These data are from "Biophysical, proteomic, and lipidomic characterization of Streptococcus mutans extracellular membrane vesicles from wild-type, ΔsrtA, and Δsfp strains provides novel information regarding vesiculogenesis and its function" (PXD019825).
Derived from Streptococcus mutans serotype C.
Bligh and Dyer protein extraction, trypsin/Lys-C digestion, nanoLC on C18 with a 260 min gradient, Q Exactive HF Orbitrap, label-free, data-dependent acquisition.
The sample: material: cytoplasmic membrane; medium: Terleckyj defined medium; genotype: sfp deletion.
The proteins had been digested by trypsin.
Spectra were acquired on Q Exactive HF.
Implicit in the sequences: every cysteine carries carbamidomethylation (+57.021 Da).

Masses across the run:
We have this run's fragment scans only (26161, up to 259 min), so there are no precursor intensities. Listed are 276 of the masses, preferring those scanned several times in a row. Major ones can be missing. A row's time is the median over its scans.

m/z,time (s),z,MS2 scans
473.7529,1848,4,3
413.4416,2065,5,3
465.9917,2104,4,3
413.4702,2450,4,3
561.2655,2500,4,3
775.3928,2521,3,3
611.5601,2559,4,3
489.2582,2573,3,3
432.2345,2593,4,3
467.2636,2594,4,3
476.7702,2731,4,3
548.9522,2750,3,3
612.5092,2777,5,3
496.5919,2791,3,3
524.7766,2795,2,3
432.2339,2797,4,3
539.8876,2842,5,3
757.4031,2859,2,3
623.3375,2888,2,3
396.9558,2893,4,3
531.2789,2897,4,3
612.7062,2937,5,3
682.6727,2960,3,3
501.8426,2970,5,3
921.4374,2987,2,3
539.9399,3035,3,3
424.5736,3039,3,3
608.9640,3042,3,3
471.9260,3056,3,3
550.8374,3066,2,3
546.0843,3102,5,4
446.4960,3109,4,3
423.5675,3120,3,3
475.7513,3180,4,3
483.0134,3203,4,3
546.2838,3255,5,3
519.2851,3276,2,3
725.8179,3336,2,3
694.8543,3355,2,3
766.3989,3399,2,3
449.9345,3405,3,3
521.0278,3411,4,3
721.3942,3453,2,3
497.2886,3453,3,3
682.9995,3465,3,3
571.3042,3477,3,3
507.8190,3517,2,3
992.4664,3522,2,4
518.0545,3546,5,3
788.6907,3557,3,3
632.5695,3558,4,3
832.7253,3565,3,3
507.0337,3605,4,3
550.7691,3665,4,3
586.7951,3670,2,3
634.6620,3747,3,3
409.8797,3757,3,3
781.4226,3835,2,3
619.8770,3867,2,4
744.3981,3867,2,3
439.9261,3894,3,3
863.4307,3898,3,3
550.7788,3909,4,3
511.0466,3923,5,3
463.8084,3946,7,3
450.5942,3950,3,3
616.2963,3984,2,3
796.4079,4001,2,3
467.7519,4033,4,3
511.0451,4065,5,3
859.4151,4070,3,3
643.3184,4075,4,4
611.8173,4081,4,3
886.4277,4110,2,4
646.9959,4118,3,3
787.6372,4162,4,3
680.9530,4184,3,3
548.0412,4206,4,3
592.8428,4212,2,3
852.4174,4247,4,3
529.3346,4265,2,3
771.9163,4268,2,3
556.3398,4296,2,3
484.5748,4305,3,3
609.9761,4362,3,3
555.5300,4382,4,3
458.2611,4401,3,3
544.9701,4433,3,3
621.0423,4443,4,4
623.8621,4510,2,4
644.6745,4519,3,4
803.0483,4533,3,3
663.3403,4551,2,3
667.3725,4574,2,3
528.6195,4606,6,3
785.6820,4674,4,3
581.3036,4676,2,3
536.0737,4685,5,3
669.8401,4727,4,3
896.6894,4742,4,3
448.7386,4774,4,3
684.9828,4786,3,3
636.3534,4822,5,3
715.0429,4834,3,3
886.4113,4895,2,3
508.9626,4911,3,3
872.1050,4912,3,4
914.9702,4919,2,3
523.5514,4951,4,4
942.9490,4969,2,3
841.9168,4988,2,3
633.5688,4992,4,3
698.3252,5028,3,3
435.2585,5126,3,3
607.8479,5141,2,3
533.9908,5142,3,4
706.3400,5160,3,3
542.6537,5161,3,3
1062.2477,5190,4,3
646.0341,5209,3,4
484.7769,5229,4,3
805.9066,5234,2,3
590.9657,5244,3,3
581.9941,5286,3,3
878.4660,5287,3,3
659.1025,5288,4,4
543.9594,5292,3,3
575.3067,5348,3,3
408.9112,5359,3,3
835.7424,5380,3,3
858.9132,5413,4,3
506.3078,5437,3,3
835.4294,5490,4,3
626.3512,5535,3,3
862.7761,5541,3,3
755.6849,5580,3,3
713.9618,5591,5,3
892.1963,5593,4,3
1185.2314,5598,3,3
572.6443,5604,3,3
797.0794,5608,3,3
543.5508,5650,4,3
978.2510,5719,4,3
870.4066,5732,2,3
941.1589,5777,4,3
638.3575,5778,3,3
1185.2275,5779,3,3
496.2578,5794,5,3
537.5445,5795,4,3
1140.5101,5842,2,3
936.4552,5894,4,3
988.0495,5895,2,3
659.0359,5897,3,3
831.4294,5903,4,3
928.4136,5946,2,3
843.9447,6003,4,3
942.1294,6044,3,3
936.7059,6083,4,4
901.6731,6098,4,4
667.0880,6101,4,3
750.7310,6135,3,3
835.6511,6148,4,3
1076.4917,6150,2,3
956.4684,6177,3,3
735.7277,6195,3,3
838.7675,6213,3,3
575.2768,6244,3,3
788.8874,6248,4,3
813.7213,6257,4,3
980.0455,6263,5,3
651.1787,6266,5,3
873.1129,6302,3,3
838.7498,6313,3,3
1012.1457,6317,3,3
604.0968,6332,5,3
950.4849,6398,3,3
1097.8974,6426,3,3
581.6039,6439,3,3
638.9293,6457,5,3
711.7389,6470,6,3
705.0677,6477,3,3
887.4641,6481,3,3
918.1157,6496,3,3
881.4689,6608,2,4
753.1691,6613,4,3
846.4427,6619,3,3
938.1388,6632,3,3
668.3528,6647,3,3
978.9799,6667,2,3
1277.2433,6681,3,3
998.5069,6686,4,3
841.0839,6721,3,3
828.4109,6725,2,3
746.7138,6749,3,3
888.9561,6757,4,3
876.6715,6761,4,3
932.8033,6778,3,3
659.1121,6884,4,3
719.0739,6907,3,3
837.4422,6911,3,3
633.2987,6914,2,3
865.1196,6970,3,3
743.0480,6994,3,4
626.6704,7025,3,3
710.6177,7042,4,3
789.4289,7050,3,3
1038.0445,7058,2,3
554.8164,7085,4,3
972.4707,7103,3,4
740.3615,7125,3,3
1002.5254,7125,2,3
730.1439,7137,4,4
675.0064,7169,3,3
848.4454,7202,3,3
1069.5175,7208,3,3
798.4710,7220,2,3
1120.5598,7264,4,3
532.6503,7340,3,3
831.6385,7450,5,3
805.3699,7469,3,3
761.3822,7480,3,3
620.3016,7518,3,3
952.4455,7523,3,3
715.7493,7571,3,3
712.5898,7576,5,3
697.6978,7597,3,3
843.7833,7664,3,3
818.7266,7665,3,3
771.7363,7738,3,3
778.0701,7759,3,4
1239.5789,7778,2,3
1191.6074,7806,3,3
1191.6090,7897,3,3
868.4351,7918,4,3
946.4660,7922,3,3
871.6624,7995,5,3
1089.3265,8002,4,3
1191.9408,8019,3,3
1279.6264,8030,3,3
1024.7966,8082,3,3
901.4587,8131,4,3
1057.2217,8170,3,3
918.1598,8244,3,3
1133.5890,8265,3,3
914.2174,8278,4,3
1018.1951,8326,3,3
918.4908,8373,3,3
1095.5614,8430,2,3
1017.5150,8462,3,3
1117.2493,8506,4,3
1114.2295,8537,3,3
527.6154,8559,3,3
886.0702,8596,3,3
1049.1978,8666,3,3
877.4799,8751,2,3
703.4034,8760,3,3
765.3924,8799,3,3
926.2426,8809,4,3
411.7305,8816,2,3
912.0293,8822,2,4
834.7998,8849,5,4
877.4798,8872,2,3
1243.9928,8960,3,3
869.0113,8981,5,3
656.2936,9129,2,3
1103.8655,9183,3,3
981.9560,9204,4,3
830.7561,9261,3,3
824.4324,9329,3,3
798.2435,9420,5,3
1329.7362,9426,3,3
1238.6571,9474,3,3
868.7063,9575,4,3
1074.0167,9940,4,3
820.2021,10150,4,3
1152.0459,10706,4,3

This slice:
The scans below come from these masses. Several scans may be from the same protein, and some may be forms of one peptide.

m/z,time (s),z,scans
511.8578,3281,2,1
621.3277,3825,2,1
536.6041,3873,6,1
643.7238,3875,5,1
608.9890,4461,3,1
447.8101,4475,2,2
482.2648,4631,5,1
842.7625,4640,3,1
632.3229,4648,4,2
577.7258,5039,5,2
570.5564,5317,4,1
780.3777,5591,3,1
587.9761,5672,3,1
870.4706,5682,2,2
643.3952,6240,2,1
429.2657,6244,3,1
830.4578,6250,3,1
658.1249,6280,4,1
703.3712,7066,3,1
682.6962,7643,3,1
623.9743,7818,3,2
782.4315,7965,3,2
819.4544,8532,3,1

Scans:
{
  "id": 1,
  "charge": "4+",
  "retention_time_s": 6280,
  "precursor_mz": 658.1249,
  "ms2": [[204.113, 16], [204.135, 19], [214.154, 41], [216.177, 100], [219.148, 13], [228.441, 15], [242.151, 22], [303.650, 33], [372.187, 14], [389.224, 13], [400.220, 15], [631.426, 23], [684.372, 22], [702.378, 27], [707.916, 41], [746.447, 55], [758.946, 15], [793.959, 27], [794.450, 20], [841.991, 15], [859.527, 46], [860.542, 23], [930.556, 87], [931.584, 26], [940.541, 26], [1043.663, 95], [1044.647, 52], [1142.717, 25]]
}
Peak identities:
- a2, 214.154
- b2, 242.151
- b3-NH3, 372.187
- b3, 389.224
- y5, 631.426
- b6-H2O, 684.372
- b6, 702.378
- y14 2+, 707.916
- y6, 746.447
- y16 2+, 793.959
- y17-NH3 2+, 841.991
- y7, 859.527
- y8, 930.556
- y9, 1043.663
- y10, 1142.717
Sequences that fit: {"QIFVVDPMLATGGSAVLAIDSLKKR": "fairly high, 90%"}

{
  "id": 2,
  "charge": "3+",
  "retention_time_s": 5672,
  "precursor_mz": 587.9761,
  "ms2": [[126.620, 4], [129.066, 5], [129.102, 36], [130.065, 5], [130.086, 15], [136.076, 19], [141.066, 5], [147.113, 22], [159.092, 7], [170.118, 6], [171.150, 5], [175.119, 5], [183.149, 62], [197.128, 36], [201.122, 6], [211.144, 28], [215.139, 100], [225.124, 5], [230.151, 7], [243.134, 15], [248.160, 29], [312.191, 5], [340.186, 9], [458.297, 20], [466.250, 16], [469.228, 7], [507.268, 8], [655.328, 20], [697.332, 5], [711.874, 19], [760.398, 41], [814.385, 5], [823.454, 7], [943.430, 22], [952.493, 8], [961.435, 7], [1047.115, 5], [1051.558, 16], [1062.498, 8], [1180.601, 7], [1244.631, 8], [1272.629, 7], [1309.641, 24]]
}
Peak identities:
- y1-H2O, 129.102
- y1-NH3, 130.086
- y1, 147.113
- internal-LP-CO, 183.149
- internal-LP, 211.144
- a2, 215.139
- b2-H2O, 225.124
- y2-H2O, 230.151
- b2, 243.134
- y2, 248.160
- a3, 312.191
- b3, 340.186
- y4, 458.297
- internal-PLEE, 469.228
- y13 3+, 507.268
- y11 2+, 655.328
- y12 2+, 711.874
- y13 2+, 760.398
- y7, 823.454
- y8, 952.493
- y9, 1051.558
- y10, 1180.601
- y11, 1309.641
Sequences that fit: {"ELPLEEVEIETPITK + a sodium ion in place of a proton (+21.982 Da) (site open)": "fairly high, 90%"}

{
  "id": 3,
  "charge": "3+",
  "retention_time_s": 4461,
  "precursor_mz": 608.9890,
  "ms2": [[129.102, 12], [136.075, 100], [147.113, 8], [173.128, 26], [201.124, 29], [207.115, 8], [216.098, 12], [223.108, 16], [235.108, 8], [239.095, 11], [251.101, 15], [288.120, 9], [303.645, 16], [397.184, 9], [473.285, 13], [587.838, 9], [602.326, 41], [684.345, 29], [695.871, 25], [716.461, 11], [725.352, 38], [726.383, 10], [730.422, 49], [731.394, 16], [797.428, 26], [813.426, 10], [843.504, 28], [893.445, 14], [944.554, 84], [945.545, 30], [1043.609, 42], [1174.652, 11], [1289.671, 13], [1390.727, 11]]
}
Peak identities:
- immonium Y, 136.075
- a2, 173.128
- b2, 201.124
- internal-YA-CO, 207.115
- internal-SY-CO, 223.108
- internal-YA, 235.108
- internal-SY, 251.101
- internal-ATD, 288.120
- y4, 473.285
- y10 2+, 587.838
- y5, 602.326
- y12 2+, 695.871
- y6, 730.422
- y13 2+, 731.394
- y7, 843.504
- y8, 944.554
- y9, 1043.609
- y10, 1174.652
- y11, 1289.671
- y12, 1390.727
Sequences that fit: {"LSYATDMVTLKEAINR": "high, 99%"}

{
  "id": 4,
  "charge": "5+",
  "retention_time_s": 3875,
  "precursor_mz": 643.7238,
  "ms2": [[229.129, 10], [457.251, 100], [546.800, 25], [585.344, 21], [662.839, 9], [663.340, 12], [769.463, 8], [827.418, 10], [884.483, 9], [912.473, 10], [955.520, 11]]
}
Peak identities:
- y4 2+, 229.129
- y4, 457.251
- y10 2+, 546.800
- y5, 585.344
- y12 2+, 662.839
- y12 2+ isotope, 663.340
- y7, 769.463
- y15 2+, 827.418
- y8, 884.483
- y17 2+, 912.473
- y9, 955.520
Sequences that fit: {"EVIEAHYEKEYGIDTLTMHADAIKPGQR": "fairly high, 90%"}

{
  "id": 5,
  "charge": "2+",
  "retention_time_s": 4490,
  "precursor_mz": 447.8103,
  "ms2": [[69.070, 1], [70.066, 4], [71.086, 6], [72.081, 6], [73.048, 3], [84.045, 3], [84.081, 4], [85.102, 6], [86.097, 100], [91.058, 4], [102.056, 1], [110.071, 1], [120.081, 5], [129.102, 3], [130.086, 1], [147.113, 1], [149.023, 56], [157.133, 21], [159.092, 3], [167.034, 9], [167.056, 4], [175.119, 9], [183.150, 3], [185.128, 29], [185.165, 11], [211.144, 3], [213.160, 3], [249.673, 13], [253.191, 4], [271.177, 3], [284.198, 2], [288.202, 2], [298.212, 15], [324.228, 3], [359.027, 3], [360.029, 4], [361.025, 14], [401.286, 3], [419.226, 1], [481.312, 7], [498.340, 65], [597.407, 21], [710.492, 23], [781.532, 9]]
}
Peak identities:
- immonium P, 70.066
- immonium V, 72.081
- immonium L/I, 86.097
- a2, 157.133
- y1, 175.119
- internal-PI-CO, 183.150
- b2, 185.128
- internal-IV-CO, 185.165
- internal-PI, 211.144
- internal-IV, 213.160
- y4 2+, 249.673
- y2-NH3, 271.177
- internal-AIV, 284.198
- y2, 288.202
- b3, 298.212
- internal-PIL, 324.228
- y3, 401.286
- y4-NH3, 481.312
- y4, 498.340
- y5, 597.407
- y6, 710.492
- y7, 781.532
Sequences that fit: {"LAIVPILR": "high, 99%"}

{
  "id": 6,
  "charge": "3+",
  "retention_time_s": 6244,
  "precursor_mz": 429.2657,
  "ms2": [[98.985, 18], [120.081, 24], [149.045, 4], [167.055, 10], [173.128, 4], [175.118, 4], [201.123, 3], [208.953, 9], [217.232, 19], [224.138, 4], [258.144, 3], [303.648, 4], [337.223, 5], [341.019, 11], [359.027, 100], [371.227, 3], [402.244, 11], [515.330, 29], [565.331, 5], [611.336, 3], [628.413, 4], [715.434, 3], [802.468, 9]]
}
Peak identities:
- a2, 173.128
- y1, 175.118
- b2, 201.123
- b3, 258.144
- b4, 371.227
- y3, 402.244
- y4, 515.330
- y5, 628.413
- y6, 715.434
- y7, 802.468
Sequences that fit: {"VTGLISSLLNIR": "high, 99%"}

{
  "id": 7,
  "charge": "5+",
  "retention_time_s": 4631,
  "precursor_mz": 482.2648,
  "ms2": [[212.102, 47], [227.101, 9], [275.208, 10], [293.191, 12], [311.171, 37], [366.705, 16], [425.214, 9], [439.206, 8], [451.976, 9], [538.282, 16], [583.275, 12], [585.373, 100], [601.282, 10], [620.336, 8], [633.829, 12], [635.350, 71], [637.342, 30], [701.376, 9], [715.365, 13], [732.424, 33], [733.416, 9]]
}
Peak identities:
- y2, 275.208
- y5 2+, 293.191
- internal-PNV, 311.171
- b5, 538.282
- y5, 585.373
- b6, 637.342
- y12-NH3 2+, 715.365
Sequences that fit: {"VPGFHVVKPEGAFYFFPNVKK": "low, 60%", "anything else": "low, 40%"}

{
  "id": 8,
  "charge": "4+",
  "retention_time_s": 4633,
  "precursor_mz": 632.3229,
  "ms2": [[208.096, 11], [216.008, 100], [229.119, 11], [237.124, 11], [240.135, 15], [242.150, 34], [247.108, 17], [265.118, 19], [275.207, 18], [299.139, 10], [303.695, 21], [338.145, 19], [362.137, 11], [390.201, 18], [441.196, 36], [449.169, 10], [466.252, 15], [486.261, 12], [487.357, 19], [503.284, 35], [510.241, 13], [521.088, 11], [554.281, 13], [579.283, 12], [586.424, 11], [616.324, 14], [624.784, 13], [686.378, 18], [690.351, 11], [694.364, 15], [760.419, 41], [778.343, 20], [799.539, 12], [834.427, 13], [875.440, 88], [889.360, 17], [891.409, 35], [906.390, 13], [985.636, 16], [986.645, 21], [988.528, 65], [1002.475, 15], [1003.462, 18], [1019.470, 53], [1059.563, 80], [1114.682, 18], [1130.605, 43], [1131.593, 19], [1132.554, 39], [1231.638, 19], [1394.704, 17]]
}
Peak identities:
- internal-DI, 229.119
- internal-YT-CO, 237.124
- b2, 242.150
- internal-YT-H2O, 247.108
- internal-YT, 265.118
- internal-EAH, 338.145
- y3, 390.201
- internal-PDID, 441.196
- y4-NH3, 486.261
- y4, 503.284
- b9 2+, 510.241
- internal-PDIDI, 554.281
- b5, 579.283
- y11 2+, 616.324
- y6, 760.419
- y7, 875.440
- y8, 988.528
- b9, 1019.470
- y9, 1059.563
- y10, 1130.605
- b10, 1132.554
- y11, 1231.638
- y12, 1394.704
Sequences that fit: {"LQEAHPDIDIYTAALDEKLNEK": "high, 98%"}

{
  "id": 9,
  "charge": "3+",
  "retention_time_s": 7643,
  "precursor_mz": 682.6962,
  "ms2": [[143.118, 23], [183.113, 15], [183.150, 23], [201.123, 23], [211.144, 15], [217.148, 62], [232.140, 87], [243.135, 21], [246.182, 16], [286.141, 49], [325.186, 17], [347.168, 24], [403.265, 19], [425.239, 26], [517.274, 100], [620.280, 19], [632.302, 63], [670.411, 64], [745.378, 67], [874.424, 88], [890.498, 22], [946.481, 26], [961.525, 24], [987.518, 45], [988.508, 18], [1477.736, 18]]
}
Peak identities:
- a2, 143.118
- y2, 232.140
- internal-IE, 243.135
- internal-LDG, 286.141
- y3, 347.168
- y5, 517.274
- y6, 632.302
- y7, 745.378
- y8, 874.424
- b10, 946.481
- y9, 987.518
Sequences that fit: {"LGGIVAGCAFLIELDGLDGR": "fairly high, 90%"}

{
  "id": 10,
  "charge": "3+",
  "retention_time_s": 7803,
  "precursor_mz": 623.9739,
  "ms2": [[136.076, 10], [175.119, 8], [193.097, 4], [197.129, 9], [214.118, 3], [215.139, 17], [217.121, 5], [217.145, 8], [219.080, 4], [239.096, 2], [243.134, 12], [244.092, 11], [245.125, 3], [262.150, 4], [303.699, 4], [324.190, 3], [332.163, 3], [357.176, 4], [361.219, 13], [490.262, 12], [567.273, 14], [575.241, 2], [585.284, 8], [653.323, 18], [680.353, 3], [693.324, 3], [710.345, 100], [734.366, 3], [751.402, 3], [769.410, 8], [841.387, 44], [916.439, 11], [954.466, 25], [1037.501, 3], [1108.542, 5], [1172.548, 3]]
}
Peak identities:
- immonium Y, 136.076
- y1, 175.119
- internal-VN, 214.118
- a2, 215.139
- internal-AM(ox), 219.080
- b2, 243.134
- internal-NE, 244.092
- y2-NH3, 245.125
- y2, 262.150
- b3-H2O, 324.190
- internal-IAM(ox), 332.163
- internal-NEI, 357.176
- y3, 361.219
- y4, 490.262
- b5-H2O, 567.273
- b5, 585.284
- y5, 653.323
- b6-H2O, 680.353
- y6-NH3, 693.324
- y6, 710.345
- b7-H2O, 751.402
- b7, 769.410
- y7, 841.387
- b8, 916.439
- y8, 954.466
- y9-CH4SO, 1037.501
- y10-CH4SO, 1108.542
- y10, 1172.548
Sequences that fit: {"ELVNEIAM(ox)LMGYEVSR": "high, 99%"}

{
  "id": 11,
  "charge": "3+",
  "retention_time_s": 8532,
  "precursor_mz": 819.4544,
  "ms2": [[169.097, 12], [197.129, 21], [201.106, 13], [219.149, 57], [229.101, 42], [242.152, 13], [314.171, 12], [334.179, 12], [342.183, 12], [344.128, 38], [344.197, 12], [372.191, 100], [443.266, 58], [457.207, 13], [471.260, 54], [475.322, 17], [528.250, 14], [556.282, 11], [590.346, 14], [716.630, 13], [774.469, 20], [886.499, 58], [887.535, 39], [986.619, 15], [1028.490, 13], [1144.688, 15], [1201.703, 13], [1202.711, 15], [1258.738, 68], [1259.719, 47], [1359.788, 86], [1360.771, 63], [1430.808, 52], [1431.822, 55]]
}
Peak identities:
- a2, 197.129
- internal-PM-CO, 201.106
- internal-PM, 229.101
- internal-VVD, 314.171
- internal-PML, 342.183
- internal-DPM, 344.128
- a3, 344.197
- b3, 372.191
- a4, 443.266
- internal-DPML, 457.207
- b4, 471.260
- y4, 475.322
- y5, 590.346
- y7, 774.469
- y18 2+, 886.499
- y9, 986.619
- y11, 1144.688
- y12, 1201.703
- y12 isotope, 1202.711
- y13, 1258.738
- y14, 1359.788
- y15, 1430.808
- y15 isotope, 1431.822
Sequences that fit: {"(pyro)-QIFVVDPMLATGGSAVLAIDSLKK": "high, 99%"}

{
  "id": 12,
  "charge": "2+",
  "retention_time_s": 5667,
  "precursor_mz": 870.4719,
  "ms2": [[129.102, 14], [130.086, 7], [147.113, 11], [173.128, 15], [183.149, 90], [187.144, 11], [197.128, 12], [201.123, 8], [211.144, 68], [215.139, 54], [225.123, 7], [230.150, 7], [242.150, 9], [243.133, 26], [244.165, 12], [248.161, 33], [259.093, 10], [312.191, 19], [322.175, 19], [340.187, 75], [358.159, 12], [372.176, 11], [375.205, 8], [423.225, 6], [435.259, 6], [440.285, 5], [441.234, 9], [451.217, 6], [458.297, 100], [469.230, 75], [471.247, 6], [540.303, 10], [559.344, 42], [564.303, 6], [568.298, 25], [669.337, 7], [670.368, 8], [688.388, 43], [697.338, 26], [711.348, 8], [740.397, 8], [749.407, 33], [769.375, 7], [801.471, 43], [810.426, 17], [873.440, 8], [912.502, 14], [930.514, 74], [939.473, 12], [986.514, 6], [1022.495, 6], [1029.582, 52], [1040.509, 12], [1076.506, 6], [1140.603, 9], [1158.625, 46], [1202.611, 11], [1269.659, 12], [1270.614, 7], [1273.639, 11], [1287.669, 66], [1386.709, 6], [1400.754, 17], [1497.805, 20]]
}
Compared with scan 2, this peptide measures about 21.98 Da lighter. The peaks in common include that scan's b2, b3, y1, y2 and y4. Shifted by that mass: scan 2's y7 to 801.471, y8 to 930.514, y9 to 1029.582, y10 to 1158.625, y11 to 1287.669.
Peak identities:
- y1-H2O, 129.102
- y1-NH3, 130.086
- y1, 147.113
- internal-LP-CO, 183.149
- internal-LP, 211.144
- a2, 215.139
- b2-H2O, 225.123
- y2-H2O, 230.150
- b2, 243.133
- y2, 248.161
- internal-EE, 259.093
- a3, 312.191
- b3-H2O, 322.175
- b3, 340.187
- internal-EEV, 358.159
- internal-LEE, 372.176
- b4-H2O, 435.259
- y4-H2O, 440.285
- internal-IETP, 441.234
- y4, 458.297
- internal-PLEE, 469.230
- internal-LEEV, 471.247
- y5, 559.344
- b5-H2O, 564.303
- internal-PLEEV, 568.298
- y6, 688.388
- internal-PLEEVE, 697.338
- y13-H2O 2+, 740.397
- y13 2+, 749.407
- y7, 801.471
- b7, 810.426
- y8-H2O, 912.502
- y8, 930.514
- b8, 939.473
- y9, 1029.582
- y10, 1158.625
- y11-H2O, 1269.659
- y11, 1287.669
- y12, 1400.754
- y13, 1497.805
Sequences that fit: {"ELPLEEVEIETPITK": "high, 99%"}

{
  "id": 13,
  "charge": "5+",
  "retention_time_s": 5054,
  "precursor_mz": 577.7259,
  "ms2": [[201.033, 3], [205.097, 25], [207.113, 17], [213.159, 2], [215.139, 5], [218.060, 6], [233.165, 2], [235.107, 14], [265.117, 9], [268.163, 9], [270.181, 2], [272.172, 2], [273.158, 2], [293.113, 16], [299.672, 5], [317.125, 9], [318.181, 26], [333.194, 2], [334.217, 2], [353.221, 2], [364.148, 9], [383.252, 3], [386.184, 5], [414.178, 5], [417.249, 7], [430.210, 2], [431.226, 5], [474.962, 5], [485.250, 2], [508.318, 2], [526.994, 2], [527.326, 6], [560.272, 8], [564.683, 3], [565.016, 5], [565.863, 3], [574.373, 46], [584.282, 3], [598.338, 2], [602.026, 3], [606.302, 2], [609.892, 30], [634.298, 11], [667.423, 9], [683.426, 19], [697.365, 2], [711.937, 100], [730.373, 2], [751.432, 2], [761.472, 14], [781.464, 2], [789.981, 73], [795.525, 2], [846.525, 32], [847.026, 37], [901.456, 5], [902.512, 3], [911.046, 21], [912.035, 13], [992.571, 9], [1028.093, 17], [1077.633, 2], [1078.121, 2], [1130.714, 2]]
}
Peak identities:
- b2, 205.097
- internal-AY-CO, 207.113
- internal-IV, 213.159
- internal-GC, 218.060
- internal-AY, 235.107
- internal-YE-CO, 265.117
- internal-PVA, 268.163
- internal-IVG, 270.181
- y2, 272.172
- internal-YE, 293.113
- internal-VGC, 317.125
- b3, 318.181
- y6 2+, 334.217
- internal-AYE, 364.148
- y10 3+, 383.252
- internal-VGCP, 414.178
- b4, 417.249
- internal-IVGC, 430.210
- internal-PVAY, 431.226
- y13 3+, 474.962
- y15 3+, 526.994
- internal-PVAYE, 560.272
- y16 3+, 564.683
- y16 3+ isotope, 565.016
- y10-NH3 2+, 565.863
- y10 2+, 574.373
- a6, 606.302
- y11 2+, 609.892
- b6, 634.298
- y6, 667.423
- y12 2+, 683.426
- y13 2+, 711.937
- y14 2+, 761.472
- y15-NH3 2+, 781.464
- y15 2+, 789.981
- y7, 795.525
- y16 2+, 846.525
- y16 2+ isotope, 847.026
- b9, 901.456
- y17 2+, 911.046
- y18 2+, 992.571
- y19 2+, 1028.093
- y20 2+, 1077.633
- y10-NH3, 1130.714
Sequences that fit: {"GFIVGCPVAYELGVGFAPVRKPGKLPR": "high, 99%"}

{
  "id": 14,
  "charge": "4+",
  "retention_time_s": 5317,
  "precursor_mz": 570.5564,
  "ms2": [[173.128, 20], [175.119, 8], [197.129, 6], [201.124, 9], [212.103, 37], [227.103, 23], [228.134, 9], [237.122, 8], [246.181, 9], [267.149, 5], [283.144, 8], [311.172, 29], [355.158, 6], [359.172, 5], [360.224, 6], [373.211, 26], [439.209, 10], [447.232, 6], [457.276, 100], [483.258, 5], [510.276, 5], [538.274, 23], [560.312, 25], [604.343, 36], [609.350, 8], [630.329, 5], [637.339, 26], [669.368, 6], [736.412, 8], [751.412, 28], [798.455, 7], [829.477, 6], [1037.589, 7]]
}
Peak identities:
- b2, 197.129
- internal-PN, 212.103
- internal-PE, 227.103
- y2, 246.181
- internal-PNV, 311.172
- internal-PEGA, 355.158
- internal-FPN, 359.172
- y3, 360.224
- internal-PGFH, 439.209
- y4, 457.276
- b14 3+, 510.276
- b5, 538.274
- y5, 604.343
- a6, 609.350
- b6, 637.339
- b7, 736.412
- y6, 751.412
Sequences that fit: {"VPGFHVVKPEGAFYFFPNVK": "fairly high, 90%"}

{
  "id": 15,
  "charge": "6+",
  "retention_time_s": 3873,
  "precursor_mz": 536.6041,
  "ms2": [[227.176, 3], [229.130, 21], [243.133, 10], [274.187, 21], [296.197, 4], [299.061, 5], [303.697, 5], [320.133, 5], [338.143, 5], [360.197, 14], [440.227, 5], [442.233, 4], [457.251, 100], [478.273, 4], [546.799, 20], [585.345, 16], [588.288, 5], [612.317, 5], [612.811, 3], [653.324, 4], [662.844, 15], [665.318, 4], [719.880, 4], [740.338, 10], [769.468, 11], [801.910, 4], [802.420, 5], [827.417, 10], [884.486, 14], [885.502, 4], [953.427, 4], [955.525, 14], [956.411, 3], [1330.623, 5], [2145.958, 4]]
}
The same neutral mass as scan 4, at another charge and at about the same time. Shared peaks include that scan's y4 2+, y5, y7, y8, y9, y10 2+, y12 2+ and y15 2+.
Peak identities:
- y4 2+, 229.130
- internal-IE, 243.133
- internal-EAH-H2O, 320.133
- internal-EAH, 338.143
- y3, 360.197
- y4-NH3, 440.227
- y12 3+, 442.233
- y4, 457.251
- y9 2+, 478.273
- y10 2+, 546.799
- y5, 585.345
- y11 2+, 612.317
- y12 2+, 662.844
- y7, 769.468
- y15 2+, 827.417
- y8, 884.486
- b8-H2O, 953.427
- y9, 955.525
Sequences that fit: {"EVIEAHYEKEYGIDTLTMHADAIKPGQR": "fairly high, 90%"}

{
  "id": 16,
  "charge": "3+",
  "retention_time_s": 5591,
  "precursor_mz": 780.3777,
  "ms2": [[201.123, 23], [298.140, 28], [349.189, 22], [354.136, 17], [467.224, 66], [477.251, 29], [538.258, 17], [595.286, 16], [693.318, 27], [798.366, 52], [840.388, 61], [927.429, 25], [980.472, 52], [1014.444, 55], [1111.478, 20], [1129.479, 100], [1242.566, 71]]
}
Peak identities:
- internal-VT, 201.123
- y3, 349.189
- b4-NH3, 354.136
- b5-NH3, 467.224
- y4, 477.251
- b6-NH3, 538.258
- b7-NH3, 595.286
- y6, 693.318
- b9, 798.366
- y7, 840.388
- y8, 927.429
- b11-H2O, 980.472
- y9, 1014.444
- y10-H2O, 1111.478
- y10, 1129.479
- y11, 1242.566
Sequences that fit: {"QGANIAGADVTVLDSSFTDQAMK": "fairly high, 90%"}

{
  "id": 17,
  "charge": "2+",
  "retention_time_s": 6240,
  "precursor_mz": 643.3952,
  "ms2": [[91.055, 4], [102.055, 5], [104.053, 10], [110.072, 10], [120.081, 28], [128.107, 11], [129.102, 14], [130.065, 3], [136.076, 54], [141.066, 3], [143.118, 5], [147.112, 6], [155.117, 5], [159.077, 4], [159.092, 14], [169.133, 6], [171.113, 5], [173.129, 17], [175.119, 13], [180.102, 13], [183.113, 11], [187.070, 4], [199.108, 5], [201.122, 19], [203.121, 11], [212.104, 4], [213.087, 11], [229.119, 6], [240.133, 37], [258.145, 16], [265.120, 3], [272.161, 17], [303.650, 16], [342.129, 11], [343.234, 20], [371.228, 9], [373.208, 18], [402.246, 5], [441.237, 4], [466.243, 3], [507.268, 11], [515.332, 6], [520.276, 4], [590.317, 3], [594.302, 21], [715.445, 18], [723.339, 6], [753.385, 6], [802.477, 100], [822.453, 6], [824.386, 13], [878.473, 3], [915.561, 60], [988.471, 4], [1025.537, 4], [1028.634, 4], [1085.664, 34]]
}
The same neutral mass as scan 6, in a different charge state and at about the same time. Recurring here: that scan's b2, b3, b4, y1, y3, y4, y6 and y7.
Peak identities:
- internal-TG-H2O, 141.066
- internal-GL-CO, 143.118
- internal-TG, 159.077
- internal-GL, 171.113
- a2, 173.129
- y1, 175.119
- b2-H2O, 183.113
- b2, 201.122
- b3-H2O, 240.133
- b3, 258.145
- internal-TGL, 272.161
- a4, 343.234
- b4, 371.228
- y3, 402.246
- y4, 515.332
- y6, 715.445
- y7, 802.477
- y8, 915.561
- y10, 1085.664
Sequences that fit: {"VTGLISSLLNIR": "high, 99%"}

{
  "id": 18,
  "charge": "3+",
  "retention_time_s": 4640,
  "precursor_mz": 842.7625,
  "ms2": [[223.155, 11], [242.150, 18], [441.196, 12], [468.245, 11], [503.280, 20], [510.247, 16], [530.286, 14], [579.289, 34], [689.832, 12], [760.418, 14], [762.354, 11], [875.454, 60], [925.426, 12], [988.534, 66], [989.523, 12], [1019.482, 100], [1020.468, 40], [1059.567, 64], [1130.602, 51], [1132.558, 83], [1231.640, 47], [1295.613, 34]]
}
The same neutral mass as scan 8, at another charge and at about the same time. Recurring here: that scan's b10, y4, y6, y7, y8, y9, y10 and y11.
Peak identities:
- b2, 242.150
- internal-PDID, 441.196
- y4, 503.280
- b9 2+, 510.247
- y9 2+, 530.286
- b5, 579.289
- b12-H2O 2+, 689.832
- y6, 760.418
- y7, 875.454
- y8, 988.534
- b9, 1019.482
- y9, 1059.567
- y10, 1130.602
- b10, 1132.558
- y11, 1231.640
- b11, 1295.613
Sequences that fit: {"LQEAHPDIDIYTAALDEKLNEK": "high, 99%"}

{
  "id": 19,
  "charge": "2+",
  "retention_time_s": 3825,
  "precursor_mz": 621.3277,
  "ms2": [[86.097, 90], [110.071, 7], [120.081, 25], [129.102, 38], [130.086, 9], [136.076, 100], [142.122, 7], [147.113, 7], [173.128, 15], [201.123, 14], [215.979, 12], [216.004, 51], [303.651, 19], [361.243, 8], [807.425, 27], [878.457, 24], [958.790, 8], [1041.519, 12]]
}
Against scan 3, this peptide measures about 583.30 Da lighter. Recurring here: scan 3's b2. Shifted by that mass: scan 3's y6 to 147.113 (y1 here), y8 to 361.243 (y3 here), y12 to 807.425 (y7 here).
Peak identities:
- immonium L/I, 86.097
- y1-H2O, 129.102
- y1-NH3, 130.086
- immonium Y, 136.076
- y1, 147.113
- a2, 173.128
- b2, 201.123
- y3, 361.243
- y7, 807.425
- y8, 878.457
- y9, 1041.519
Sequences that fit: {"LSYATDMVTLK": "high, 99%"}

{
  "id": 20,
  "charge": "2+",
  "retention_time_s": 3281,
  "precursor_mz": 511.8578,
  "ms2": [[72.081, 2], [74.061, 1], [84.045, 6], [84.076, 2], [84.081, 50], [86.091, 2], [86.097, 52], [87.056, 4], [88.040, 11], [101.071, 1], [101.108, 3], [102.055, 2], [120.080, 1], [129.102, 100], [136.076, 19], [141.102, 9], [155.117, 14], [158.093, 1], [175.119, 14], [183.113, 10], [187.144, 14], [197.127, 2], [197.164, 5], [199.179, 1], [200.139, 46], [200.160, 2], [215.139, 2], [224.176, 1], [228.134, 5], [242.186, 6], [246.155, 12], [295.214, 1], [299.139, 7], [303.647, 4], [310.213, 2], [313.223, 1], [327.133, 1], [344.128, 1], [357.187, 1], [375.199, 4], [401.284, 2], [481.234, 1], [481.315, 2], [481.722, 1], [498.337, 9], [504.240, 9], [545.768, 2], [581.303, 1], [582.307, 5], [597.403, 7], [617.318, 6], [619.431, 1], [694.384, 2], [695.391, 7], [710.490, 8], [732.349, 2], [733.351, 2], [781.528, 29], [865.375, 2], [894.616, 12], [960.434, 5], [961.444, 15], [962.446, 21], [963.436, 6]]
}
Relative to scan 5, the neutral mass is about 128.10 Da heavier. Shared peaks include scan 5's y1, y3, y4, y5, y6 and y7. Moved by the same mass: scan 5's b2 to 313.223 (b3 here).
Peak identities:
- immonium V, 72.081
- immonium K-NH3, 84.081
- immonium L/I, 86.097
- a1, 101.108
- y1-NH3, 158.093
- y1, 175.119
- b2-H2O, 224.176
- b2, 242.186
- b3-H2O, 295.214
- internal-IVP, 310.213
- b3, 313.223
- y3, 401.284
- y4-NH3, 481.315
- y4, 498.337
- y5, 597.403
- y6, 710.490
- y7, 781.528
- y8, 894.616
Sequences that fit: {"KLAIVPILR": "high, 99%"}

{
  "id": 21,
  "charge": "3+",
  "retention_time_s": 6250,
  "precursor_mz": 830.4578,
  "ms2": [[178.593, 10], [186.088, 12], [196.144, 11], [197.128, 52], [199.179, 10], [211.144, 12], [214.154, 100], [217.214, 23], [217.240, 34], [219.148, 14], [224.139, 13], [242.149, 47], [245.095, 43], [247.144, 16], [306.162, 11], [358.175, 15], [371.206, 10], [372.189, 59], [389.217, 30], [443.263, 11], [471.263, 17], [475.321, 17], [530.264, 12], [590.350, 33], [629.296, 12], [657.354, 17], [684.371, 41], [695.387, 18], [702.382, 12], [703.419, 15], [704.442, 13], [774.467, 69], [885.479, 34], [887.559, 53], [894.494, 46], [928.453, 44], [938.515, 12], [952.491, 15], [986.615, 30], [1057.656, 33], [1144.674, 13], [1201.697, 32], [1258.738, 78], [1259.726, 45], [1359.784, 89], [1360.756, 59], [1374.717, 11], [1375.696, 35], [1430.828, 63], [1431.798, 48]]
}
Relative to scan 11, the neutral mass is about 33.01 Da heavier. Shared peaks include that scan's y5, y7, y9, y11, y12, y13, y14 and y15.
Peak identities:
- a2, 214.154
- internal-FV-CO, 219.148
- b2-H2O, 224.139
- b2, 242.149
- internal-PM(ox), 245.095
- internal-FV, 247.144
- b3-H2O, 371.206
- b3-NH3, 372.189
- b3, 389.217
- b4-NH3, 471.263
- y4, 475.321
- internal-PM(ox)LAT, 530.264
- y5, 590.350
- b6-H2O, 684.371
- b6, 702.382
- y7, 774.467
- y18-H2O 2+, 885.479
- y8, 887.559
- y18 2+, 894.494
- b8-H2O, 928.453
- y9, 986.615
- y10, 1057.656
- y11, 1144.674
- y12, 1201.697
- y13, 1258.738
- y14, 1359.784
- y15, 1430.828
Sequences that fit: {"QIFVVDPM(ox)LATGGSAVLAIDSLKK": "high, 99%"}

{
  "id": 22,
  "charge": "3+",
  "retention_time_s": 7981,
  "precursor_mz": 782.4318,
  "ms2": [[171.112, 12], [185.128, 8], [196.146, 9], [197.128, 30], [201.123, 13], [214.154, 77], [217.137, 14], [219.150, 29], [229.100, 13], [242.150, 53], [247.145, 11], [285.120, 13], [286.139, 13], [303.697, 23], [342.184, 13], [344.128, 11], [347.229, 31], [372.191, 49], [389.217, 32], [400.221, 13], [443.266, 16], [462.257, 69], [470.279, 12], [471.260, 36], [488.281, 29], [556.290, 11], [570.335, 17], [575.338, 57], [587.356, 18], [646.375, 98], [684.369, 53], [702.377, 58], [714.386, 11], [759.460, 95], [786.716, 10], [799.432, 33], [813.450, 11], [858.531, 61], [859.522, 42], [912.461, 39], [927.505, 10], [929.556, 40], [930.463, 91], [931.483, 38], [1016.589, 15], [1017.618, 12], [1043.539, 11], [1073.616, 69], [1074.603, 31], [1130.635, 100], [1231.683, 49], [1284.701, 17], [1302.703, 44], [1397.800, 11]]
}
Against scan 1, the neutral mass is about 284.20 Da lighter. The peaks in common include that scan's b2, b3 and b6. Shifted by that mass: scan 1's y5 to 347.229 (y3 here), y6 to 462.257 (y4 here), y7 to 575.338 (y5 here), y9 to 759.460 (y7 here), y10 to 858.531 (y8 here).
Peak identities:
- internal-AV, 171.112
- internal-LA, 185.128
- internal-SL, 201.123
- a2, 214.154
- internal-FV-CO, 219.150
- internal-PM, 229.100
- b2, 242.150
- internal-FV, 247.145
- internal-PML, 342.184
- internal-DPM, 344.128
- y3, 347.229
- b3-NH3, 372.191
- b3, 389.217
- y4, 462.257
- b4-H2O, 470.279
- b4-NH3, 471.260
- b4, 488.281
- b5-NH3, 570.335
- y5, 575.338
- b5, 587.356
- y6, 646.375
- b6-H2O, 684.369
- b6, 702.377
- y7, 759.460
- b7, 799.432
- y17-H2O 2+, 813.450
- y8, 858.531
- b8-H2O, 912.461
- y9, 929.556
- b8, 930.463
- y10, 1016.589
- b9, 1043.539
- y11, 1073.616
- y12, 1130.635
- y13, 1231.683
- y14-H2O, 1284.701
- y14, 1302.703
- y15-H2O, 1397.800
Sequences that fit: {"QIFVVDPMLATGGSAVLAIDSLK": "high, 99%"}

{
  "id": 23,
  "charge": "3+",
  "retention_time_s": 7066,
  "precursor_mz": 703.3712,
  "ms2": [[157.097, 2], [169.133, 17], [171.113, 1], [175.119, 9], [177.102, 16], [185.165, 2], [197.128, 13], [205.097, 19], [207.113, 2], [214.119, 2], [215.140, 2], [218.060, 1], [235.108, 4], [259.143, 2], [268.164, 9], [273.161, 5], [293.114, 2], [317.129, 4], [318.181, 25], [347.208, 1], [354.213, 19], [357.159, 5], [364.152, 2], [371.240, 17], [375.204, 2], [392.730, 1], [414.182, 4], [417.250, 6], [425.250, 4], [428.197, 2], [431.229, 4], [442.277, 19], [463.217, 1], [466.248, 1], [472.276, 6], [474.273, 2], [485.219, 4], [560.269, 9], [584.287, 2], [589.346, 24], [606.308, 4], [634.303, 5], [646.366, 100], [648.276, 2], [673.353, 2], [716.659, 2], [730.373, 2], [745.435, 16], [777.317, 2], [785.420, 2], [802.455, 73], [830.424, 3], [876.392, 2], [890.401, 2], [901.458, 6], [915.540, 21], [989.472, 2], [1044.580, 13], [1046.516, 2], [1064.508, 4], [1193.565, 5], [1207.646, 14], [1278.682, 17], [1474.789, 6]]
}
Compared with scan 13, the neutral mass is about 776.50 Da lighter. Shared peaks include scan 13's b2, b3, b4, b6 and b9.
Peak identities:
- internal-VG, 157.097
- internal-PV-CO, 169.133
- internal-VA, 171.113
- y1, 175.119
- a2, 177.102
- internal-PV, 197.128
- b2, 205.097
- internal-AY-CO, 207.113
- internal-GVG, 214.119
- internal-GC, 218.060
- internal-AY, 235.108
- internal-PVA, 268.164
- internal-YE, 293.114
- internal-VGC, 317.129
- b3, 318.181
- y3-NH3, 354.213
- internal-CPV, 357.159
- internal-AYE, 364.152
- y3, 371.240
- internal-VGFA, 375.204
- internal-VGCP, 414.182
- b4, 417.250
- y4-NH3, 425.250
- internal-CPVA, 428.197
- internal-PVAY, 431.229
- y4, 442.277
- internal-VAYE, 463.217
- b5, 474.273
- internal-PVAYE, 560.269
- y5, 589.346
- a6, 606.308
- b6, 634.303
- y6, 646.366
- internal-PVAYEL, 673.353
- y7, 745.435
- y8, 802.455
- b8, 830.424
- b9, 901.458
- y9, 915.540
- y10, 1044.580
- b10-H2O, 1046.516
- b11, 1193.565
- y11, 1207.646
- y12, 1278.682
Sequences that fit: {"GFIVGCPVAYELGVGFAPVR": "high, 99%"}

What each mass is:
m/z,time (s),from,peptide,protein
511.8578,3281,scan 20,KLAIVPILR,upp
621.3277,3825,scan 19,LSYATDMVTLK,aspB
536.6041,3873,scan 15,EVIEAHYEKEYGIDTLTMHADAIKPGQR,apt
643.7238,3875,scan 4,EVIEAHYEKEYGIDTLTMHADAIKPGQR,apt
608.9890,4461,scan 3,LSYATDMVTLKEAINR,aspB
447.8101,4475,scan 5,LAIVPILR,upp
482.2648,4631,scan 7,VPGFHVVKPEGAFYFFPNVKK (uncertain),"aspB, if the peptide is right"
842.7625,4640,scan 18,LQEAHPDIDIYTAALDEKLNEK,upp
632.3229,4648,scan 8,LQEAHPDIDIYTAALDEKLNEK,upp
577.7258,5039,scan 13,GFIVGCPVAYELGVGFAPVRKPGKLPR,apt
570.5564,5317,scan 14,VPGFHVVKPEGAFYFFPNVK,aspB
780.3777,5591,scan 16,QGANIAGADVTVLDSSFTDQAMK,DegV family protein (A0AAX1JZH6)
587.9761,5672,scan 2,ELPLEEVEIETPITK + a sodium ion in place of a proton (+21.982 Da) (site open),upp
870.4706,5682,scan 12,ELPLEEVEIETPITK,upp
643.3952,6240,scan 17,VTGLISSLLNIR,DegV family protein (A0AAX1JZH6)
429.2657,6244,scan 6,VTGLISSLLNIR,DegV family protein (A0AAX1JZH6)
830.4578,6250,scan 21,QIFVVDPM(ox)LATGGSAVLAIDSLKK,upp
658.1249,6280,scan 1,QIFVVDPMLATGGSAVLAIDSLKKR,upp
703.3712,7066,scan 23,GFIVGCPVAYELGVGFAPVR,apt
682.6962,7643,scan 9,LGGIVAGCAFLIELDGLDGR,apt
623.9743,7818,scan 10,ELVNEIAM(ox)LMGYEVSR,upp
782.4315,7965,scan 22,QIFVVDPMLATGGSAVLAIDSLK,upp
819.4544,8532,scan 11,(pyro)-QIFVVDPMLATGGSAVLAIDSLKK,upp

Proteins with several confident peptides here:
- Scans 1, 2, 5, 8, 10, 11, 12, 18, 20, 21 and 22: 8 peptides of Uracil phosphoribosyltransferase (upp, Q8DST6). These scans cover residues 31-61, 71-79, 126-150 and 170-191 of its 209 residues.
- Scans 3, 14 and 19: 3 peptides of Asparagine--oxo-acid transaminase (aspB, Q8DTM1). These scans cover residues 312-331 and 371-386 of its 393 residues. Scan 7 may belong here too.
- Scans 4, 9, 13, 15 and 23: 4 peptides of Adenine phosphoribosyltransferase (apt, Q8DT95). These scans cover residues 59-113 and 137-156 of its 172 residues.
- Scans 6, 16 and 17: 2 peptides of DegV family protein (IGS65_005035, A0AAX1JZH6). These scans cover residues 103-125 and 176-187 of its 279 residues.